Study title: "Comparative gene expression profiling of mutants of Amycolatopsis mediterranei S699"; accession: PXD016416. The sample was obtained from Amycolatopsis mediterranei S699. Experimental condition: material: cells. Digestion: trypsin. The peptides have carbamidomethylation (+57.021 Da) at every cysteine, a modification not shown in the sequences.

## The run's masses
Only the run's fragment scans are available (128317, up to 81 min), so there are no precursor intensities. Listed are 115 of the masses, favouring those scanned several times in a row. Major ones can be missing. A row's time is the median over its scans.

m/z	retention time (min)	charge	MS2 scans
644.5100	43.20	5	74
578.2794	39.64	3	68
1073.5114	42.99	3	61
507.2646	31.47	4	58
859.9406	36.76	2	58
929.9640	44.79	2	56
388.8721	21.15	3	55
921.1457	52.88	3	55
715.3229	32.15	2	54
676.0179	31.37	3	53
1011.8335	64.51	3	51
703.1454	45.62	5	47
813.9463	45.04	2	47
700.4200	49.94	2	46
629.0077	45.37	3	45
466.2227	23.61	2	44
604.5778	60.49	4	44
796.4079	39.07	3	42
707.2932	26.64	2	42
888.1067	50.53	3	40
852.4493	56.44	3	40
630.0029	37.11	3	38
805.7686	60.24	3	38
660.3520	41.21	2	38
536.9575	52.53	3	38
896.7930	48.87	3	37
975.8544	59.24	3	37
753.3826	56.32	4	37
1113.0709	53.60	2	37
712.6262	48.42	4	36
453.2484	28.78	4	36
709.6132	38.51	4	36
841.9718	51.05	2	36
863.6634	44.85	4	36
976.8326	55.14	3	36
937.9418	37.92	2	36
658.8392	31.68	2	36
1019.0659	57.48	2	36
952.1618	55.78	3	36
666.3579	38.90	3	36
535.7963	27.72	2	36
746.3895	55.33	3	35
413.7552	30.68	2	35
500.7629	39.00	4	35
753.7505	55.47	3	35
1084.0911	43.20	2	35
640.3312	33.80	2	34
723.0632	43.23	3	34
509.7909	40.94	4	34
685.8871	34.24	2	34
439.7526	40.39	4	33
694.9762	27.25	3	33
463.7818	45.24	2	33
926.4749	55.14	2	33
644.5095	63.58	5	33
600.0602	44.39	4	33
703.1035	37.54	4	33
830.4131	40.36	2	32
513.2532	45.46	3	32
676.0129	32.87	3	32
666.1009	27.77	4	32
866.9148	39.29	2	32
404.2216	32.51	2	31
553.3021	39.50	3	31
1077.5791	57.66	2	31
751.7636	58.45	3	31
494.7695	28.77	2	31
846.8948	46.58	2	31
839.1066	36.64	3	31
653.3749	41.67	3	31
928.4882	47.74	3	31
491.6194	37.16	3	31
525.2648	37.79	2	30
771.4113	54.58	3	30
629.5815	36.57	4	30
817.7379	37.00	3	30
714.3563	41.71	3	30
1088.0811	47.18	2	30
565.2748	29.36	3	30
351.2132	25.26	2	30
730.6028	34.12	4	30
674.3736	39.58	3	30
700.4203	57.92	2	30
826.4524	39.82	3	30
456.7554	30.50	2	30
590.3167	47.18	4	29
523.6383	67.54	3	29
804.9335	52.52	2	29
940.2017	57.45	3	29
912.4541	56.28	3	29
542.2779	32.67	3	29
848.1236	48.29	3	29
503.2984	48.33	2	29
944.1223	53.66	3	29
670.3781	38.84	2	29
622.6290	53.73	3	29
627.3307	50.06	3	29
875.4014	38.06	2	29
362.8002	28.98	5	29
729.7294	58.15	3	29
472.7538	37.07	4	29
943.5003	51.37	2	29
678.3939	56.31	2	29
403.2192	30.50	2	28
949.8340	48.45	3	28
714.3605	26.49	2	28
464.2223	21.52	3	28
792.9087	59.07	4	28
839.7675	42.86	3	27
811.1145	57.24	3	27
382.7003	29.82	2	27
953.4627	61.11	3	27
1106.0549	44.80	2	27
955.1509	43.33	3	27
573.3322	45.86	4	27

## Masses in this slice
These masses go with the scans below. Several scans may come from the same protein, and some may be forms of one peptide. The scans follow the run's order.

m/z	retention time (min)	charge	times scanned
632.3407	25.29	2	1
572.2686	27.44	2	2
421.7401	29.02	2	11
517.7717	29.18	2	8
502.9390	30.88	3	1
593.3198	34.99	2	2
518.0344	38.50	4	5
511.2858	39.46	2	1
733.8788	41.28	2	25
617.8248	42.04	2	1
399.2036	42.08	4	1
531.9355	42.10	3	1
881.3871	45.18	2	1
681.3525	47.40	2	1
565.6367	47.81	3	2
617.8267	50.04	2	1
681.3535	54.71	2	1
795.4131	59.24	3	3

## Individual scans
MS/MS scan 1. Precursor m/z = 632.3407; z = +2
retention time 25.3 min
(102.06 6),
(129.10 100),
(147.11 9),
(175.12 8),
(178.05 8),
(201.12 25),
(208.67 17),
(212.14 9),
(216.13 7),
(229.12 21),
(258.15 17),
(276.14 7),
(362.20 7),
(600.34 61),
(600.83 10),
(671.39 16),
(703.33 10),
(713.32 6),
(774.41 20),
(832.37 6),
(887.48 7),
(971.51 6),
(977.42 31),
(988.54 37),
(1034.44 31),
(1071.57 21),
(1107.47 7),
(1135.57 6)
Fragment assignments: {"y1-18": 129.10, "y1": 147.11, "y2-17": 201.12, "b2-64": 212.14, "y3-17": 258.15, "b2": 276.14, "y4": 362.20, "parent-64(2+)": 600.34, "y8": 774.41, "y10": 988.54, "y11": 1135.57}
Assignment: KM[Oxidation]TINALNSGAK, 0.99
Protein: Malate synthase (RAM_09695, A0A9R0NTN0)

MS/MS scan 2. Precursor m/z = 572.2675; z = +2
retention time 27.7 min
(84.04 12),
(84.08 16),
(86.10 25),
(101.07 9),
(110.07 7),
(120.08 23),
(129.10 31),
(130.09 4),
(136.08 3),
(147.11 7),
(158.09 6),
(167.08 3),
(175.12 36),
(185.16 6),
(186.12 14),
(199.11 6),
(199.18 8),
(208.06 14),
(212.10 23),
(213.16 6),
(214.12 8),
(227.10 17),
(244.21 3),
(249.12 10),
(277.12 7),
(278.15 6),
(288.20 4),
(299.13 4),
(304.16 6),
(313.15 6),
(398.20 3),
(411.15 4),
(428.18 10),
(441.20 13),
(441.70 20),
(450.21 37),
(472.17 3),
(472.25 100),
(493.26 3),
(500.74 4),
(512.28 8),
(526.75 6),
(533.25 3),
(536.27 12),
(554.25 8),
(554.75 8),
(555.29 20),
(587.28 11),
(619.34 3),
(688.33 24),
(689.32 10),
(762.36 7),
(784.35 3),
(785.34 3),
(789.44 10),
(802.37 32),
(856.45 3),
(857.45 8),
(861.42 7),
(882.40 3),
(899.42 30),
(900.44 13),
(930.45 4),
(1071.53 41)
Fragment assignments: {"imm E-18": 84.04, "y1-17": 158.09, "y1": 175.12, "int TP": 199.11, "int PN": 212.10, "b2-18": 227.10, "y2": 304.16, "int TPN": 313.15, "int PNTD": 428.18, "y8-17(2+)": 441.70, "y8(2+)": 450.21, "y4": 472.25, "y9(2+)": 500.74, "y5": 587.28, "y6": 688.33, "y7-17": 785.34, "y7": 802.37, "y8-17": 882.40, "y8": 899.42}
Assignment: [Acetyl]-TTPNTDPAER, 0.99
Protein: Uncharacterized protein (RAM_41610, A0A9R0P5S0)

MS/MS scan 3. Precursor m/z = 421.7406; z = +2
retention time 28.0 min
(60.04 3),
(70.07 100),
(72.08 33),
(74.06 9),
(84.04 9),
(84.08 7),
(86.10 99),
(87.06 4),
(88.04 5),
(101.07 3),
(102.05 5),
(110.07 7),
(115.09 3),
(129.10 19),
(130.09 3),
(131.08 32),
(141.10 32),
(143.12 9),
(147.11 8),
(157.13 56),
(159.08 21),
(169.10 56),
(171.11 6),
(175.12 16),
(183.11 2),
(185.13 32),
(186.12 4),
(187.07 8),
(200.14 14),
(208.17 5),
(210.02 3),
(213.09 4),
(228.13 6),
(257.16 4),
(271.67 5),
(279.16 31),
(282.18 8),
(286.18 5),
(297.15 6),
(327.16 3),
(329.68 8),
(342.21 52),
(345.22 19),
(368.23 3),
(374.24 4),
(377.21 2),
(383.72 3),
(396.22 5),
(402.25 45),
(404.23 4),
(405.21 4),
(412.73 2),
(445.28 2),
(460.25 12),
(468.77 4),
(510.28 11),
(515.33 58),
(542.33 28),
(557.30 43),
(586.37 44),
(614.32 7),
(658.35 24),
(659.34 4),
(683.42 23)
Fragment assignments: {"imm P": 70.07, "imm V": 72.08, "imm T": 74.06, "imm L/I": 86.10, "imm D": 88.04, "int VA-28": 143.12, "a2": 157.13, "int VA": 171.11, "y1": 175.12, "b2": 185.13, "int PD": 213.09, "y5(2+)": 279.16, "b3": 286.18, "y6(2+)": 329.68, "y3": 345.22, "y7-18(2+)": 377.21, "parent-18(2+)": 412.73, "y4": 460.25, "y5": 557.30, "y6": 658.35}
Assignment: AITPDVAR, 0.95
Protein: Uncharacterized protein (RAM_41610, A0A9R0P5S0)

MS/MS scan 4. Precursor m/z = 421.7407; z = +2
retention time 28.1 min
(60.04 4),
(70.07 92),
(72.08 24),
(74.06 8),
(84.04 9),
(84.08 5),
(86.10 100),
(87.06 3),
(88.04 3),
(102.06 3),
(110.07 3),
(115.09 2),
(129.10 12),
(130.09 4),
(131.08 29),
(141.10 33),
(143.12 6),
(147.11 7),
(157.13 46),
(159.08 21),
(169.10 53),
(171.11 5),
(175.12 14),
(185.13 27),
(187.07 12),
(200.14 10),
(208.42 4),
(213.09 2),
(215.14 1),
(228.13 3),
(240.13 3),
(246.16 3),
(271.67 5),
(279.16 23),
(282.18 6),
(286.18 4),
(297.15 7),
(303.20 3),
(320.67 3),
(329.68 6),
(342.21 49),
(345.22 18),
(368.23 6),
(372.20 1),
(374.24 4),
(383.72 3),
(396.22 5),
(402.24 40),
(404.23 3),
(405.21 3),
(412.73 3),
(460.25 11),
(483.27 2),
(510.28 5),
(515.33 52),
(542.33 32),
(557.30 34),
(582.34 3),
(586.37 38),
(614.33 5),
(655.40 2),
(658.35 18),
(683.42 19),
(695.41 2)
The same precursor as scan 3 and at about the same time. Shared peaks include scan 3's b3, y1, y3, y4, y5, y5(2+), y6 and y6(2+).
Fragment assignments: {"imm P": 70.07, "imm V": 72.08, "imm T": 74.06, "imm L/I": 86.10, "imm D": 88.04, "int VA-28": 143.12, "a2": 157.13, "int VA": 171.11, "y1": 175.12, "b2": 185.13, "int PD": 213.09, "int IT": 215.14, "y2": 246.16, "y5(2+)": 279.16, "b3": 286.18, "y6-18(2+)": 320.67, "y6(2+)": 329.68, "y3": 345.22, "parent-18(2+)": 412.73, "y4": 460.25, "y5": 557.30, "y6": 658.35}
Assignment: AITPDVAR, 0.99
Protein: Uncharacterized protein (RAM_41610, A0A9R0P5S0)

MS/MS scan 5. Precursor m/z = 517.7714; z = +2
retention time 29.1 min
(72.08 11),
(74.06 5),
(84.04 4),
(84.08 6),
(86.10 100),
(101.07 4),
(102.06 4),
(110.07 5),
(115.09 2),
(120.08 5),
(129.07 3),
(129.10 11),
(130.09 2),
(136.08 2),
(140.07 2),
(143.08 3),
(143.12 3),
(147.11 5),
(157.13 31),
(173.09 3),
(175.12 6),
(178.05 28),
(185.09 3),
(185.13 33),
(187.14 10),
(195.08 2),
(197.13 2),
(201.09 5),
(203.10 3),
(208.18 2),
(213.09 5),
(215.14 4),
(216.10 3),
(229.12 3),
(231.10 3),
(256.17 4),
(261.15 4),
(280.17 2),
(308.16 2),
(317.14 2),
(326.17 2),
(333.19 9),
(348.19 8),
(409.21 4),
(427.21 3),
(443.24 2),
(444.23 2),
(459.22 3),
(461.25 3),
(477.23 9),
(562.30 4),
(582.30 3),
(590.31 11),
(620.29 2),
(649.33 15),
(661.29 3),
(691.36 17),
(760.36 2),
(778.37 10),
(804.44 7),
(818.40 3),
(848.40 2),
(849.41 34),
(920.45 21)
Fragment assignments: {"imm T": 74.06, "imm E-18": 84.04, "imm K-17": 84.08, "imm L/I": 86.10, "a1": 102.06, "y1-18": 129.10, "y1-17": 130.09, "y1": 147.11, "a2": 203.10, "b2-18": 213.09, "b2": 231.10, "y3": 261.15, "b3-18": 326.17, "y4": 348.19, "b4-18": 427.21, "y5-18": 459.22, "y5": 477.23, "y6": 590.31, "y7": 691.36, "y8": 804.44}
Assignment: ETITLESGGK, 0.99
Protein: Malate synthase (RAM_09695, A0A9R0NTN0)

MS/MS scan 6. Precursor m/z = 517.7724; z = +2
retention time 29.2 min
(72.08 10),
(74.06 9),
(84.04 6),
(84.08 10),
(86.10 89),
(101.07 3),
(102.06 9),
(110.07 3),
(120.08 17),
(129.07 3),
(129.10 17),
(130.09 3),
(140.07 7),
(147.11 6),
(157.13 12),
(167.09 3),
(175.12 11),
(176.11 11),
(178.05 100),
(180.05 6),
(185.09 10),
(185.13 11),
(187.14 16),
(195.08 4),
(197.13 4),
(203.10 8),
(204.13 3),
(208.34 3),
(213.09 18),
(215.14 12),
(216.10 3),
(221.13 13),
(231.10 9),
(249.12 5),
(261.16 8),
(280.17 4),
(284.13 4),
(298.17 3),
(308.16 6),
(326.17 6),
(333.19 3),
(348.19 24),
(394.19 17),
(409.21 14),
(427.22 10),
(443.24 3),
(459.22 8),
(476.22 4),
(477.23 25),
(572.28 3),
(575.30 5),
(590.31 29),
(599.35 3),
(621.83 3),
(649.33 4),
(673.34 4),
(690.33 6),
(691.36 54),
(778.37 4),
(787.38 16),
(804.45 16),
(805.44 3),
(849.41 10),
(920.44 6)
The same precursor as scan 5 and at about the same time. Shared peaks include scan 5's b2, y1, y3, y4, y5, y6, y7 and y8.
Fragment assignments: {"imm T": 74.06, "imm E-18": 84.04, "imm K-17": 84.08, "imm L/I": 86.10, "a1": 102.06, "y1-18": 129.10, "y1-17": 130.09, "y1": 147.11, "int TI-28": 187.14, "int TI-18": 197.13, "a2": 203.10, "y2": 204.13, "b2-18": 213.09, "int TI": 215.14, "b2": 231.10, "y3": 261.16, "b3-18": 326.17, "y4": 348.19, "b4-18": 427.22, "y5-18": 459.22, "y5": 477.23, "y6": 590.31, "y7-18": 673.34, "y7": 691.36, "y8": 804.45}
Assignment: ETITLESGGK, 0.99
Protein: Malate synthase (RAM_09695, A0A9R0NTN0)

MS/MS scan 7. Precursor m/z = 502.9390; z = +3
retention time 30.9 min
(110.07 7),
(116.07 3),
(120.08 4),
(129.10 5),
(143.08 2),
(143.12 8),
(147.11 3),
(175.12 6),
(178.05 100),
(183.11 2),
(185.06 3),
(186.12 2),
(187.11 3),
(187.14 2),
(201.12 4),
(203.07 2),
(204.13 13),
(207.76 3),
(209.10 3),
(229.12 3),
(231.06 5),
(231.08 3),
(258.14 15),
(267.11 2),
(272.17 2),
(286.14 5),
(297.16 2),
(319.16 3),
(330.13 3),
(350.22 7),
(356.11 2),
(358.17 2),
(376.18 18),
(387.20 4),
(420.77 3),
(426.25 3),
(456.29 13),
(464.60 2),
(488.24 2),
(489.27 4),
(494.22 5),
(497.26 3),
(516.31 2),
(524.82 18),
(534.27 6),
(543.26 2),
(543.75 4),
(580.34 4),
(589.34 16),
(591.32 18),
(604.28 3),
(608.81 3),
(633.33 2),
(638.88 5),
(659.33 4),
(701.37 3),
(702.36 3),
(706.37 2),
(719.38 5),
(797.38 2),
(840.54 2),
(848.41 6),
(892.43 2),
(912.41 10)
Fragment assignments: {"imm H": 110.07, "y1": 175.12, "a2": 203.07, "y2": 272.17, "b3": 330.13, "y7(2+)": 420.77, "y11(3+)": 426.25, "y8(2+)": 456.29, "y12(3+)": 464.60, "parent-17(3+)": 497.26, "y9-17(2+)": 516.31, "y9(2+)": 524.82, "y10-18(2+)": 580.34, "y10(2+)": 589.34, "y11(2+)": 638.88, "y7": 840.54}
Assignment: DDVEHATIVVRPR, 0.99
Protein: Malate synthase (RAM_09695, A0A9R0NTN0)

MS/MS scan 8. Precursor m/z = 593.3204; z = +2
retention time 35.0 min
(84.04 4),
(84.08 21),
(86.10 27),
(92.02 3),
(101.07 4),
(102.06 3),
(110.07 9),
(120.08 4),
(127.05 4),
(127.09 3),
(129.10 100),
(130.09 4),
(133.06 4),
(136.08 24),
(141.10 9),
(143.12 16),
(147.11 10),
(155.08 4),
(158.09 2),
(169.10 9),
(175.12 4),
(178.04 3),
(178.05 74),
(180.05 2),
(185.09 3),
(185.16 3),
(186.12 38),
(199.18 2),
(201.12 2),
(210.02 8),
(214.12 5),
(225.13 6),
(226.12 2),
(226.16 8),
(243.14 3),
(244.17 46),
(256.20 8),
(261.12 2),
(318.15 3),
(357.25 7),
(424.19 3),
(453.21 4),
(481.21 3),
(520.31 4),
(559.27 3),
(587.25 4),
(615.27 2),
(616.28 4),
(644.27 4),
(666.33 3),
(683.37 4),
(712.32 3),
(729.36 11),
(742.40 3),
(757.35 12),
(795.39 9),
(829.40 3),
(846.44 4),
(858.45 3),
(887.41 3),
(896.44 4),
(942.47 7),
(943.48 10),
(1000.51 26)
Fragment assignments: {"imm K-17": 84.08, "imm L/I": 86.10, "y1-18": 129.10, "y1-17": 130.09, "imm Y": 136.08, "y1": 147.11, "b2-17": 169.10, "b2": 186.12, "b3-18": 225.13, "b3-17": 226.12, "y2-18": 226.16, "b3": 243.14, "y2": 244.17, "y3": 357.25, "int PYY": 424.19, "int GPYY": 481.21, "y4": 520.31, "int PYYY": 587.25, "b6": 666.33, "y5": 683.37, "b7": 829.40, "y6": 846.44, "b8": 942.47, "y7": 943.48, "y8": 1000.51}
Assignment: GKGPYYYLPK, 0.99
Protein: Malate synthase (RAM_09695, A0A9R0NTN0)

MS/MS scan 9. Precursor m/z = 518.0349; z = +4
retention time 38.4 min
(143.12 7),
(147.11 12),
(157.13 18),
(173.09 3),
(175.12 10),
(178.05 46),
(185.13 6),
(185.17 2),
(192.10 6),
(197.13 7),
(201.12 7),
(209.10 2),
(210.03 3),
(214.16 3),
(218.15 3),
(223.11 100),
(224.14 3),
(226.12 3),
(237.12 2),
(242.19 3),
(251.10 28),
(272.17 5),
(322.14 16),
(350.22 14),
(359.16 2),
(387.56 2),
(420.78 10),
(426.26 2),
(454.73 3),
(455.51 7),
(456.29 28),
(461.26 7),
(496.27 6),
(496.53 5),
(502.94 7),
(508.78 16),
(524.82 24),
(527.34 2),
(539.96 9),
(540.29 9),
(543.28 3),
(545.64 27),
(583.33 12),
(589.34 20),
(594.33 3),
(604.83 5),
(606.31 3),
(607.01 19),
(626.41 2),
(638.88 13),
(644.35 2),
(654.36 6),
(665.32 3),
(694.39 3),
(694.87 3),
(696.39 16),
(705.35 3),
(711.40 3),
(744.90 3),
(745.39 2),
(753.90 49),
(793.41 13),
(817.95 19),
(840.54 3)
Relative to scan 7, this peptide measures about 562.32 Da heavier. The peaks in common include that scan's y2, y7, y7(2+), y8(2+), y9(2+), y10(2+), y11(2+) and y11(3+).
Fragment assignments: {"int AL-28": 157.13, "int AT": 173.09, "y1": 175.12, "int AL": 185.13, "int HA": 209.10, "a2": 223.11, "int LK": 242.19, "b2": 251.10, "y2": 272.17, "b3": 322.14, "y9(3+)": 350.22, "int KDD": 359.16, "y7(2+)": 420.78, "y11(3+)": 426.26, "y16(4+)": 455.51, "y8(2+)": 456.29, "y17(4+)": 496.27, "y17(4+)+i": 496.53, "y13(3+)": 502.94, "y9(2+)": 524.82, "y4": 527.34, "y14(3+)": 545.64, "y15(3+)": 583.33, "y10(2+)": 589.34, "y16(3+)": 607.01, "y5": 626.41, "y11(2+)": 638.88, "y12(2+)": 696.39, "y13-18(2+)": 744.90, "y13-17(2+)": 745.39, "y13(2+)": 753.90, "y14(2+)": 817.95, "y7": 840.54}
Assignment: SYALKDDVEHATIVVRPR, 0.99
Protein: Malate synthase (RAM_09695, A0A9R0NTN0)

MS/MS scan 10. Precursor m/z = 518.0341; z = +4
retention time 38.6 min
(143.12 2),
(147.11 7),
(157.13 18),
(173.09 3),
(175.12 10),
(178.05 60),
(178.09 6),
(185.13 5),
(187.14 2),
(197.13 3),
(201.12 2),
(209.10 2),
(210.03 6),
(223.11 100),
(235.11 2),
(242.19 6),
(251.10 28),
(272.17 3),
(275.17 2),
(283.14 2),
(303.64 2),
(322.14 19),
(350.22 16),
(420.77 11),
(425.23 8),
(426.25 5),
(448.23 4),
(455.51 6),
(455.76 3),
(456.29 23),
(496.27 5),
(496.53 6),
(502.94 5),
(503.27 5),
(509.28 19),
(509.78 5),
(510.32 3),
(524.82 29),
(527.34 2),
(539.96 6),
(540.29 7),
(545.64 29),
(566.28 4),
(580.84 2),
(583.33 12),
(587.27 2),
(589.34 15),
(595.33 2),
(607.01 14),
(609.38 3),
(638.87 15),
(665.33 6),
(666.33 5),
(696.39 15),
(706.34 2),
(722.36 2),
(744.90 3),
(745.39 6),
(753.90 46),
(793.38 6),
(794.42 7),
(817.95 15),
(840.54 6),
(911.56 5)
Same precursor as scan 9 and at about the same time. Shared peaks include scan 9's y13(2+), y13(3+), y14(2+), y14(3+), y15(3+), y16(3+), y16(4+) and y17(4+).
Fragment assignments: {"int AL-28": 157.13, "int AT": 173.09, "y1": 175.12, "int AL": 185.13, "int HA": 209.10, "a2": 223.11, "int YA": 235.11, "int LK": 242.19, "b2": 251.10, "y2": 272.17, "b3": 322.14, "y9(3+)": 350.22, "y7(2+)": 420.77, "y11(3+)": 426.25, "y16(4+)": 455.51, "y16(4+)+i": 455.76, "y8(2+)": 456.29, "y17(4+)": 496.27, "y17(4+)+i": 496.53, "y13(3+)": 502.94, "y13(3+)+i": 503.27, "y4-17": 510.32, "y9(2+)": 524.82, "y4": 527.34, "y14(3+)": 545.64, "y15(3+)": 583.33, "y10(2+)": 589.34, "y16(3+)": 607.01, "y5-17": 609.38, "y11(2+)": 638.87, "y12(2+)": 696.39, "b13(2+)": 722.36, "y13-18(2+)": 744.90, "y13-17(2+)": 745.39, "y13(2+)": 753.90, "y14(2+)": 817.95, "y7": 840.54}
Assignment: SYALKDDVEHATIVVRPR, 0.99
Protein: Malate synthase (RAM_09695, A0A9R0NTN0)

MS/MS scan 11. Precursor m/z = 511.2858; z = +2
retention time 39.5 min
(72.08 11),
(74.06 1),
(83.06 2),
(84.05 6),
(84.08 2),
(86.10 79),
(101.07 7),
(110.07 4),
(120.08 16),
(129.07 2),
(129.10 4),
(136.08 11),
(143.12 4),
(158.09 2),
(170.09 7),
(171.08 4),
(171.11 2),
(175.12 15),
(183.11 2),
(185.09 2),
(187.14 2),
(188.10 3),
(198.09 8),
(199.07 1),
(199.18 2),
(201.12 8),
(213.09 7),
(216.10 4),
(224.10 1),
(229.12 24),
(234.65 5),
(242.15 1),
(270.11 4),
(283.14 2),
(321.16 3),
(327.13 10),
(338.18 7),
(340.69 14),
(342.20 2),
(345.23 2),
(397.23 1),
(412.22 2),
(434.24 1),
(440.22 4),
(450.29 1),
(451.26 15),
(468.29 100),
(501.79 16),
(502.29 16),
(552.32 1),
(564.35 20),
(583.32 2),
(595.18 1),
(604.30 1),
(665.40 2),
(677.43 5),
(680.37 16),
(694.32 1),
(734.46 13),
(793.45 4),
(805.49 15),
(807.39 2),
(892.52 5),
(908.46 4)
Fragment assignments: {"imm V": 72.08, "imm L/I": 86.10, "y1-17": 158.09, "y1": 175.12, "int PD-28": 185.09, "a2": 201.12, "int PD": 213.09, "b2": 229.12, "y4(2+)": 234.65, "y6(2+)": 340.69, "b3": 342.20, "y7(2+)": 397.23, "y4-18": 450.29, "y4-17": 451.26, "y4": 468.29, "y5": 583.32, "y6": 680.37, "y7": 793.45}
Assignment: IDLPDPPVR, 0.98
Protein: Uncharacterized protein (RAM_41610, A0A9R0P5S0)
Further peaks fit a co-eluting peptide: QSAGLLLYR (2+, m/z 510.80): b2 216.10, y2 338.18, y4 564.35, y5 677.43, y6 734.46, y7 805.49, y8 892.52

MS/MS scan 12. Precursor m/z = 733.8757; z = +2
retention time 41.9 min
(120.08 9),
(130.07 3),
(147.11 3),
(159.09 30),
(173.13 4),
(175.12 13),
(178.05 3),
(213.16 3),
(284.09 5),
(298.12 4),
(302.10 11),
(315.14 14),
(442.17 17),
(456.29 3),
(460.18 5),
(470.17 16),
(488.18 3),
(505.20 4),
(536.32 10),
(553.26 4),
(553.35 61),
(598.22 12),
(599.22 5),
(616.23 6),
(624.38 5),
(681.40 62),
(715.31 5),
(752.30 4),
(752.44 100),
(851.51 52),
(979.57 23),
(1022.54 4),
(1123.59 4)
Fragment assignments: {"imm W": 159.09, "y1": 175.12, "b3-18": 284.09, "b3": 302.10, "int WQ": 315.14, "y4": 456.29, "a4": 460.18, "b4-18": 470.17, "b4": 488.18, "y5-17": 536.32, "y5": 553.35, "b5-18": 598.22, "b5": 616.23, "y6": 624.38, "y7": 681.40, "b6": 715.31, "y8": 752.44, "y9": 851.51, "y10": 979.57}
Assignment: EGDWQVAGAPPALR, 0.99
Protein: Malate synthase (RAM_09695, A0A9R0NTN0)

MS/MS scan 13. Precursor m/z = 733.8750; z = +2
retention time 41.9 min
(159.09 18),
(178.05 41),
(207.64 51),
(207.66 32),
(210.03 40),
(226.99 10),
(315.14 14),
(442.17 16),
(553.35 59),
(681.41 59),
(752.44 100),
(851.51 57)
Same precursor as scan 12 and at about the same time. Shared peaks include scan 12's y5, y7, y8 and y9.
Fragment assignments: {"imm W": 159.09, "int WQ": 315.14, "y5": 553.35, "y7": 681.41, "y8": 752.44, "y9": 851.51}
Assignment: EGDWQVAGAPPALR, 0.90
Protein: Malate synthase (RAM_09695, A0A9R0NTN0)

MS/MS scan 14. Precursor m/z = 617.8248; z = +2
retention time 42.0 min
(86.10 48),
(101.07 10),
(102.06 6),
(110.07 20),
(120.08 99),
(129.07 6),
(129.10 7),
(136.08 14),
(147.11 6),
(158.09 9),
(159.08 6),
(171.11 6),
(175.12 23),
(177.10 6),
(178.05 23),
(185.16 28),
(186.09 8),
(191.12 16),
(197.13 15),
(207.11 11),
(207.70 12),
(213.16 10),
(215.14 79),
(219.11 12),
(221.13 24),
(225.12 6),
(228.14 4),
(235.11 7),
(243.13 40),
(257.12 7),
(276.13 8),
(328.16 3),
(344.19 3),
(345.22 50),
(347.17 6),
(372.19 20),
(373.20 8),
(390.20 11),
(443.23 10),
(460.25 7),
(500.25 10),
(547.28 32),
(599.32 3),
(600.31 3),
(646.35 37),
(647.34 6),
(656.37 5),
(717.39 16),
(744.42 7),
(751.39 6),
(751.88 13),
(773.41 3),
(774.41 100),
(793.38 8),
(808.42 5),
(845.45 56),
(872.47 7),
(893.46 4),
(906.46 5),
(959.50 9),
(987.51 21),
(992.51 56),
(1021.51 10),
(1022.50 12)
Fragment assignments: {"imm L/I": 86.10, "int AG-28": 101.07, "a1": 102.06, "imm F": 120.08, "int AG": 129.07, "y1-17": 158.09, "int AV": 171.11, "y1": 175.12, "int FA-28": 191.12, "a2": 215.14, "int FA": 219.11, "b2-18": 225.12, "b2": 243.13, "y3": 345.22, "int FAGA": 347.17, "b3-18": 372.19, "b3": 390.20, "b4-18": 443.23, "y4": 460.25, "b5-18": 500.25, "y5": 547.28, "y6": 646.35, "y7": 717.39, "y8": 774.41, "y9": 845.45, "y10": 992.51}
Assignment: EIFAGAVSDGLR, 0.99
Protein: Uncharacterized protein (RAM_41610, A0A9R0P5S0)

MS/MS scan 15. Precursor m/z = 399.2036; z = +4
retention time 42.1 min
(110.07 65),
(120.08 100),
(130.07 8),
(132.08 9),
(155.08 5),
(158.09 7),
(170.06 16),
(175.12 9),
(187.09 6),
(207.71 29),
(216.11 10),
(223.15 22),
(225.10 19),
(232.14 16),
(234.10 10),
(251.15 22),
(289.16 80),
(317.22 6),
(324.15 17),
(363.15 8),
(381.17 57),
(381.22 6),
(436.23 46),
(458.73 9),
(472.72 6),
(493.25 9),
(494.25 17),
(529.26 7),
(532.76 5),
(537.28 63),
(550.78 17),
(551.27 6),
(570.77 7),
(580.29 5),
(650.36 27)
Fragment assignments: {"imm H": 110.07, "imm F": 120.08, "y1-17": 158.09, "y1": 175.12, "a2": 216.11, "int HL-28": 223.15, "int SH": 225.10, "y2": 232.14, "int HL": 251.15, "y3": 289.16, "int WH": 324.15, "b3-18": 363.15, "b3": 381.17, "y4": 436.23, "b8(2+)": 472.72, "y9-18(2+)": 493.25, "b4": 494.25, "b9(2+)": 529.26, "y5": 537.28, "y10(2+)": 550.78, "y6": 650.36}
Assignment: GWHLPESHLTFGGR, 0.99
Protein: Malate synthase (RAM_09695, A0A9R0NTN0)

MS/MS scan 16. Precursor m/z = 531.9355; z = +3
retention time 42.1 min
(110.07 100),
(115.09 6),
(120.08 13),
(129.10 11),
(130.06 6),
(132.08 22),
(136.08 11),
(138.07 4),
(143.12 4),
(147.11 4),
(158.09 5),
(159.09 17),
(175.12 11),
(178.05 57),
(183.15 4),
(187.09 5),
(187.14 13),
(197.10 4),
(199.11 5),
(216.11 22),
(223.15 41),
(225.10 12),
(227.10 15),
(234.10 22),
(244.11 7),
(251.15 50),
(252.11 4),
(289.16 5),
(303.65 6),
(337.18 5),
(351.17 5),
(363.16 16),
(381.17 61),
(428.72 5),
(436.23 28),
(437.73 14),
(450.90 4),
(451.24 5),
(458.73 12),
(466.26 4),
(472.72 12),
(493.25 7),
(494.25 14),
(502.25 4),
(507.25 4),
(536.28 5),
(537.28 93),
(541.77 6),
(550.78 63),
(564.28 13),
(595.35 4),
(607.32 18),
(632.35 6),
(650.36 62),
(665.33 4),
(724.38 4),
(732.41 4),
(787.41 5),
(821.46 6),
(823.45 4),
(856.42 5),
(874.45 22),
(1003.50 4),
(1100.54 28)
Same neutral mass as scan 15, in a different charge state and at about the same time. Shared peaks include that scan's b4, b8(2+), y1, y3, y4, y5, y6 and y10(2+).
Fragment assignments: {"imm H": 110.07, "imm F": 120.08, "y1-17": 158.09, "imm W": 159.09, "y1": 175.12, "int SH-28": 197.10, "int PE-28": 199.11, "a2": 216.11, "int HL-28": 223.15, "int SH": 225.10, "int PE": 227.10, "b2": 244.11, "int HL": 251.15, "y3": 289.16, "b3-18": 363.16, "b3": 381.17, "y8-18(2+)": 428.72, "y4": 436.23, "y8(2+)": 437.73, "y12(3+)": 450.90, "y12(3+)+i": 451.24, "a4": 466.26, "b8(2+)": 472.72, "y9-18(2+)": 493.25, "b4": 494.25, "y9(2+)": 502.25, "y5": 537.28, "y10-18(2+)": 541.77, "y10(2+)": 550.78, "int PESHL": 564.28, "y11(2+)": 607.32, "y6-18": 632.35, "y6": 650.36, "int PESHLT": 665.33, "y7": 787.41, "y8": 874.45, "y9": 1003.50, "y10": 1100.54}
Assignment: GWHLPESHLTFGGR, 0.99
Protein: Malate synthase (RAM_09695, A0A9R0NTN0)

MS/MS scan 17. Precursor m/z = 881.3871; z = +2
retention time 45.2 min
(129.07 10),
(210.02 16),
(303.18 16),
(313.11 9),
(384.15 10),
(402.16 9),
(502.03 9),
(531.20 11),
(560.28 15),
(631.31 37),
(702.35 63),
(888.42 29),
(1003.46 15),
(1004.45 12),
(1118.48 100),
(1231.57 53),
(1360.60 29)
Fragment assignments: {"b2": 129.07, "y3": 303.18, "b4-18": 313.11, "b5-18": 384.15, "b5": 402.16, "b6": 531.20, "y5": 560.28, "y6": 631.31, "y7": 702.35, "y8": 888.42, "y9": 1003.46, "y10": 1118.48, "y11": 1231.57, "y12": 1360.60}
Assignment: GASDAEIDDWAAEQGAR, 0.99
Protein: Uncharacterized protein (RAM_41610, A0A9R0P5S0)

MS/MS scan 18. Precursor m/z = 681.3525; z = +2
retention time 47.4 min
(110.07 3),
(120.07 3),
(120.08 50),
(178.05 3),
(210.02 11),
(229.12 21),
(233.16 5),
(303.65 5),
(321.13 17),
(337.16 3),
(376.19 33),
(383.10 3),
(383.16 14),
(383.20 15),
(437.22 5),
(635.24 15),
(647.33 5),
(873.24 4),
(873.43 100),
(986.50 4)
Fragment assignments: {"imm F": 120.08, "b2": 229.12, "b3": 376.19, "y7(2+)": 437.22, "y5": 647.33, "y7": 873.43, "y8": 986.50}
Assignment: LDFLPETEEIR, 0.90
Protein: Malate synthase (RAM_09695, A0A9R0NTN0)

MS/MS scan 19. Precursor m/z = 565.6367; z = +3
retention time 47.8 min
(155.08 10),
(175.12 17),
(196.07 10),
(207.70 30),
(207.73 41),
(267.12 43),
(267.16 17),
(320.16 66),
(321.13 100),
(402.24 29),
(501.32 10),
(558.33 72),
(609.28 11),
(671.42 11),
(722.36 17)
Fragment assignments: {"y1": 175.12, "y4": 402.24, "y5": 501.32, "y6": 558.33, "b5": 609.28, "y7": 671.42, "b6": 722.36}
Assignment: DHGLWLAGSSLGVGAVR, 0.90
Protein: Uncharacterized protein (RAM_41610, A0A9R0P5S0)

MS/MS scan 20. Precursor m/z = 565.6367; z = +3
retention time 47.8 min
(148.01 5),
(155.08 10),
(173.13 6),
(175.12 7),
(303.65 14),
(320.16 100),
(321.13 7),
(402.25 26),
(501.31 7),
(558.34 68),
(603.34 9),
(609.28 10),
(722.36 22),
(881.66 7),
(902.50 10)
Same precursor as scan 19 and at about the same time. Recurring here: scan 19's b5, b6, y1, y4, y5 and y6.
Fragment assignments: {"y1": 175.12, "y4": 402.25, "y5": 501.31, "y6": 558.34, "b5": 609.28, "b6": 722.36, "y10": 902.50}
Assignment: DHGLWLAGSSLGVGAVR, 0.90
Protein: Uncharacterized protein (RAM_41610, A0A9R0P5S0)

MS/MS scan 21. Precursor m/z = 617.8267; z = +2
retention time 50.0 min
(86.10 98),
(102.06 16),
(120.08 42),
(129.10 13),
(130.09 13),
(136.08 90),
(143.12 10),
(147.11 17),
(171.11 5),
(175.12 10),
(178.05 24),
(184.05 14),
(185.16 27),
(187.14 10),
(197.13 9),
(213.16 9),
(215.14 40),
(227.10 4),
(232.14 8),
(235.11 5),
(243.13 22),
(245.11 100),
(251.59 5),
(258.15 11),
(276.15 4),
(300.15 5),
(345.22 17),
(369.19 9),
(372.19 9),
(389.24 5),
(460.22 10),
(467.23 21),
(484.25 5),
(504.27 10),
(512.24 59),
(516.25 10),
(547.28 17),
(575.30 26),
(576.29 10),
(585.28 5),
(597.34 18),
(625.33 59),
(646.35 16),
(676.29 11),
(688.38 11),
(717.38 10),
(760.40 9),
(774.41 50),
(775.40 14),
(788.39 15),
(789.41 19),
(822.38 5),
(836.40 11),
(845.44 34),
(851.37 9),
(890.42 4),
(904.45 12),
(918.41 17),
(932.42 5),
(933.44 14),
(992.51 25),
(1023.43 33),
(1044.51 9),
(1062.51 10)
The same precursor as scan 14, but 8 min later. Recurring here: that scan's y1, y3, y5, y6, y7, y8, y9 and y10.
Fragment assignments: {"imm L/I": 86.10, "a1": 102.06, "imm F": 120.08, "y1": 175.12, "a2": 215.14, "b2": 243.13, "int AVS": 258.15, "y3": 345.22, "b3-18": 372.19, "y5": 547.28, "y6": 646.35, "y7": 717.38, "y8": 774.41, "b8": 775.40, "y9": 845.44, "b9": 890.42, "y10": 992.51}
Assignment: EIFAGAVSDGLR, 0.99
Protein: Uncharacterized protein (RAM_41610, A0A9R0P5S0)

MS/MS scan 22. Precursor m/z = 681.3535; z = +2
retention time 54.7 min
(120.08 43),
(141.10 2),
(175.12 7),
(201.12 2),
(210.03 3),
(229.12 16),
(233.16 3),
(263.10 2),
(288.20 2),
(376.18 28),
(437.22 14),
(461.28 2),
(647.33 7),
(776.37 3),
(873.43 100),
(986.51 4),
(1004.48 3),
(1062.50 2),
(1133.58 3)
Same precursor as scan 18, but 7 min later. Recurring here: that scan's b2, b3, y5, y7, y7(2+) and y8.
Fragment assignments: {"imm F": 120.08, "y1": 175.12, "a2": 201.12, "b2": 229.12, "int DF": 263.10, "y2": 288.20, "b3": 376.18, "y7(2+)": 437.22, "y5": 647.33, "y6": 776.37, "y7": 873.43, "y8": 986.51, "y9": 1133.58}
Assignment: LDFLPETEEIR, 0.99
Protein: Malate synthase (RAM_09695, A0A9R0NTN0)

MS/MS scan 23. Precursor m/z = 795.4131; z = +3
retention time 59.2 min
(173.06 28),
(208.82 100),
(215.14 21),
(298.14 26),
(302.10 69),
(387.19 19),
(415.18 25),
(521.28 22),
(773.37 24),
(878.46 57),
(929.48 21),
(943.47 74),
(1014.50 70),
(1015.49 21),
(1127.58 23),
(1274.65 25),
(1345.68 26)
Fragment assignments: {"b2": 173.06, "int LT": 215.14, "int PEA": 298.14, "b3": 302.10, "y7(2+)": 387.19, "b4": 415.18, "y5": 521.28, "y7": 773.37, "y17(2+)": 878.46, "y9": 943.47, "y10": 1014.50, "y11": 1127.58, "y12": 1274.65, "y13": 1345.68}
Assignment: GDEILTPEALAFLAGLHDAFAGR, 0.99
Protein: Malate synthase (RAM_09695, A0A9R0NTN0)

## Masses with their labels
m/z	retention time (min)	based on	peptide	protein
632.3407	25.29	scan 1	KM[Oxidation]TINALNSGAK	Malate synthase (A0A9R0NTN0)
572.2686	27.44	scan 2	[Acetyl]-TTPNTDPAER	Uncharacterized protein (A0A9R0P5S0)
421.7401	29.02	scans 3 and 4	AITPDVAR	Uncharacterized protein (A0A9R0P5S0)
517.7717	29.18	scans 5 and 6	ETITLESGGK	Malate synthase (A0A9R0NTN0)
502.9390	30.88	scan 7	DDVEHATIVVRPR	Malate synthase (A0A9R0NTN0)
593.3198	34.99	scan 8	GKGPYYYLPK	Malate synthase (A0A9R0NTN0)
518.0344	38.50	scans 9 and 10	SYALKDDVEHATIVVRPR	Malate synthase (A0A9R0NTN0)
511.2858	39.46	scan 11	IDLPDPPVR	Uncharacterized protein (A0A9R0P5S0)
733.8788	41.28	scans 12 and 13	EGDWQVAGAPPALR	Malate synthase (A0A9R0NTN0)
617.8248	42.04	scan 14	EIFAGAVSDGLR	Uncharacterized protein (A0A9R0P5S0)
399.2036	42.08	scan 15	GWHLPESHLTFGGR	Malate synthase (A0A9R0NTN0)
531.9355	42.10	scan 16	GWHLPESHLTFGGR	Malate synthase (A0A9R0NTN0)
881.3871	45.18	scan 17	GASDAEIDDWAAEQGAR	Uncharacterized protein (A0A9R0P5S0)
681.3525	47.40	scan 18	LDFLPETEEIR	Malate synthase (A0A9R0NTN0)
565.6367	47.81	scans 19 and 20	DHGLWLAGSSLGVGAVR	Uncharacterized protein (A0A9R0P5S0)
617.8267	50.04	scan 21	EIFAGAVSDGLR	Uncharacterized protein (A0A9R0P5S0)
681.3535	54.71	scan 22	LDFLPETEEIR	Malate synthase (A0A9R0NTN0)
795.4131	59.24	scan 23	GDEILTPEALAFLAGLHDAFAGR	Malate synthase (A0A9R0NTN0)

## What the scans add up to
- Scans 1, 5, 6, 7, 8, 9, 10, 12, 13, 15, 16, 18, 22 and 23: 9 peptides of Malate synthase (RAM_09695, A0A9R0NTN0). These scans cover residues 15-37, 58-82, 95-106, 136-177 and 201-210 of its 525 residues.
- Scans 2, 3, 4, 11, 14, 17, 19, 20 and 21: 6 peptides of Uncharacterized protein (RAM_41610, A0A9R0P5S0). These scans cover residues 2-11, 14-25, 31-47, 63-79, 122-130 and 151-158 of its 184 residues.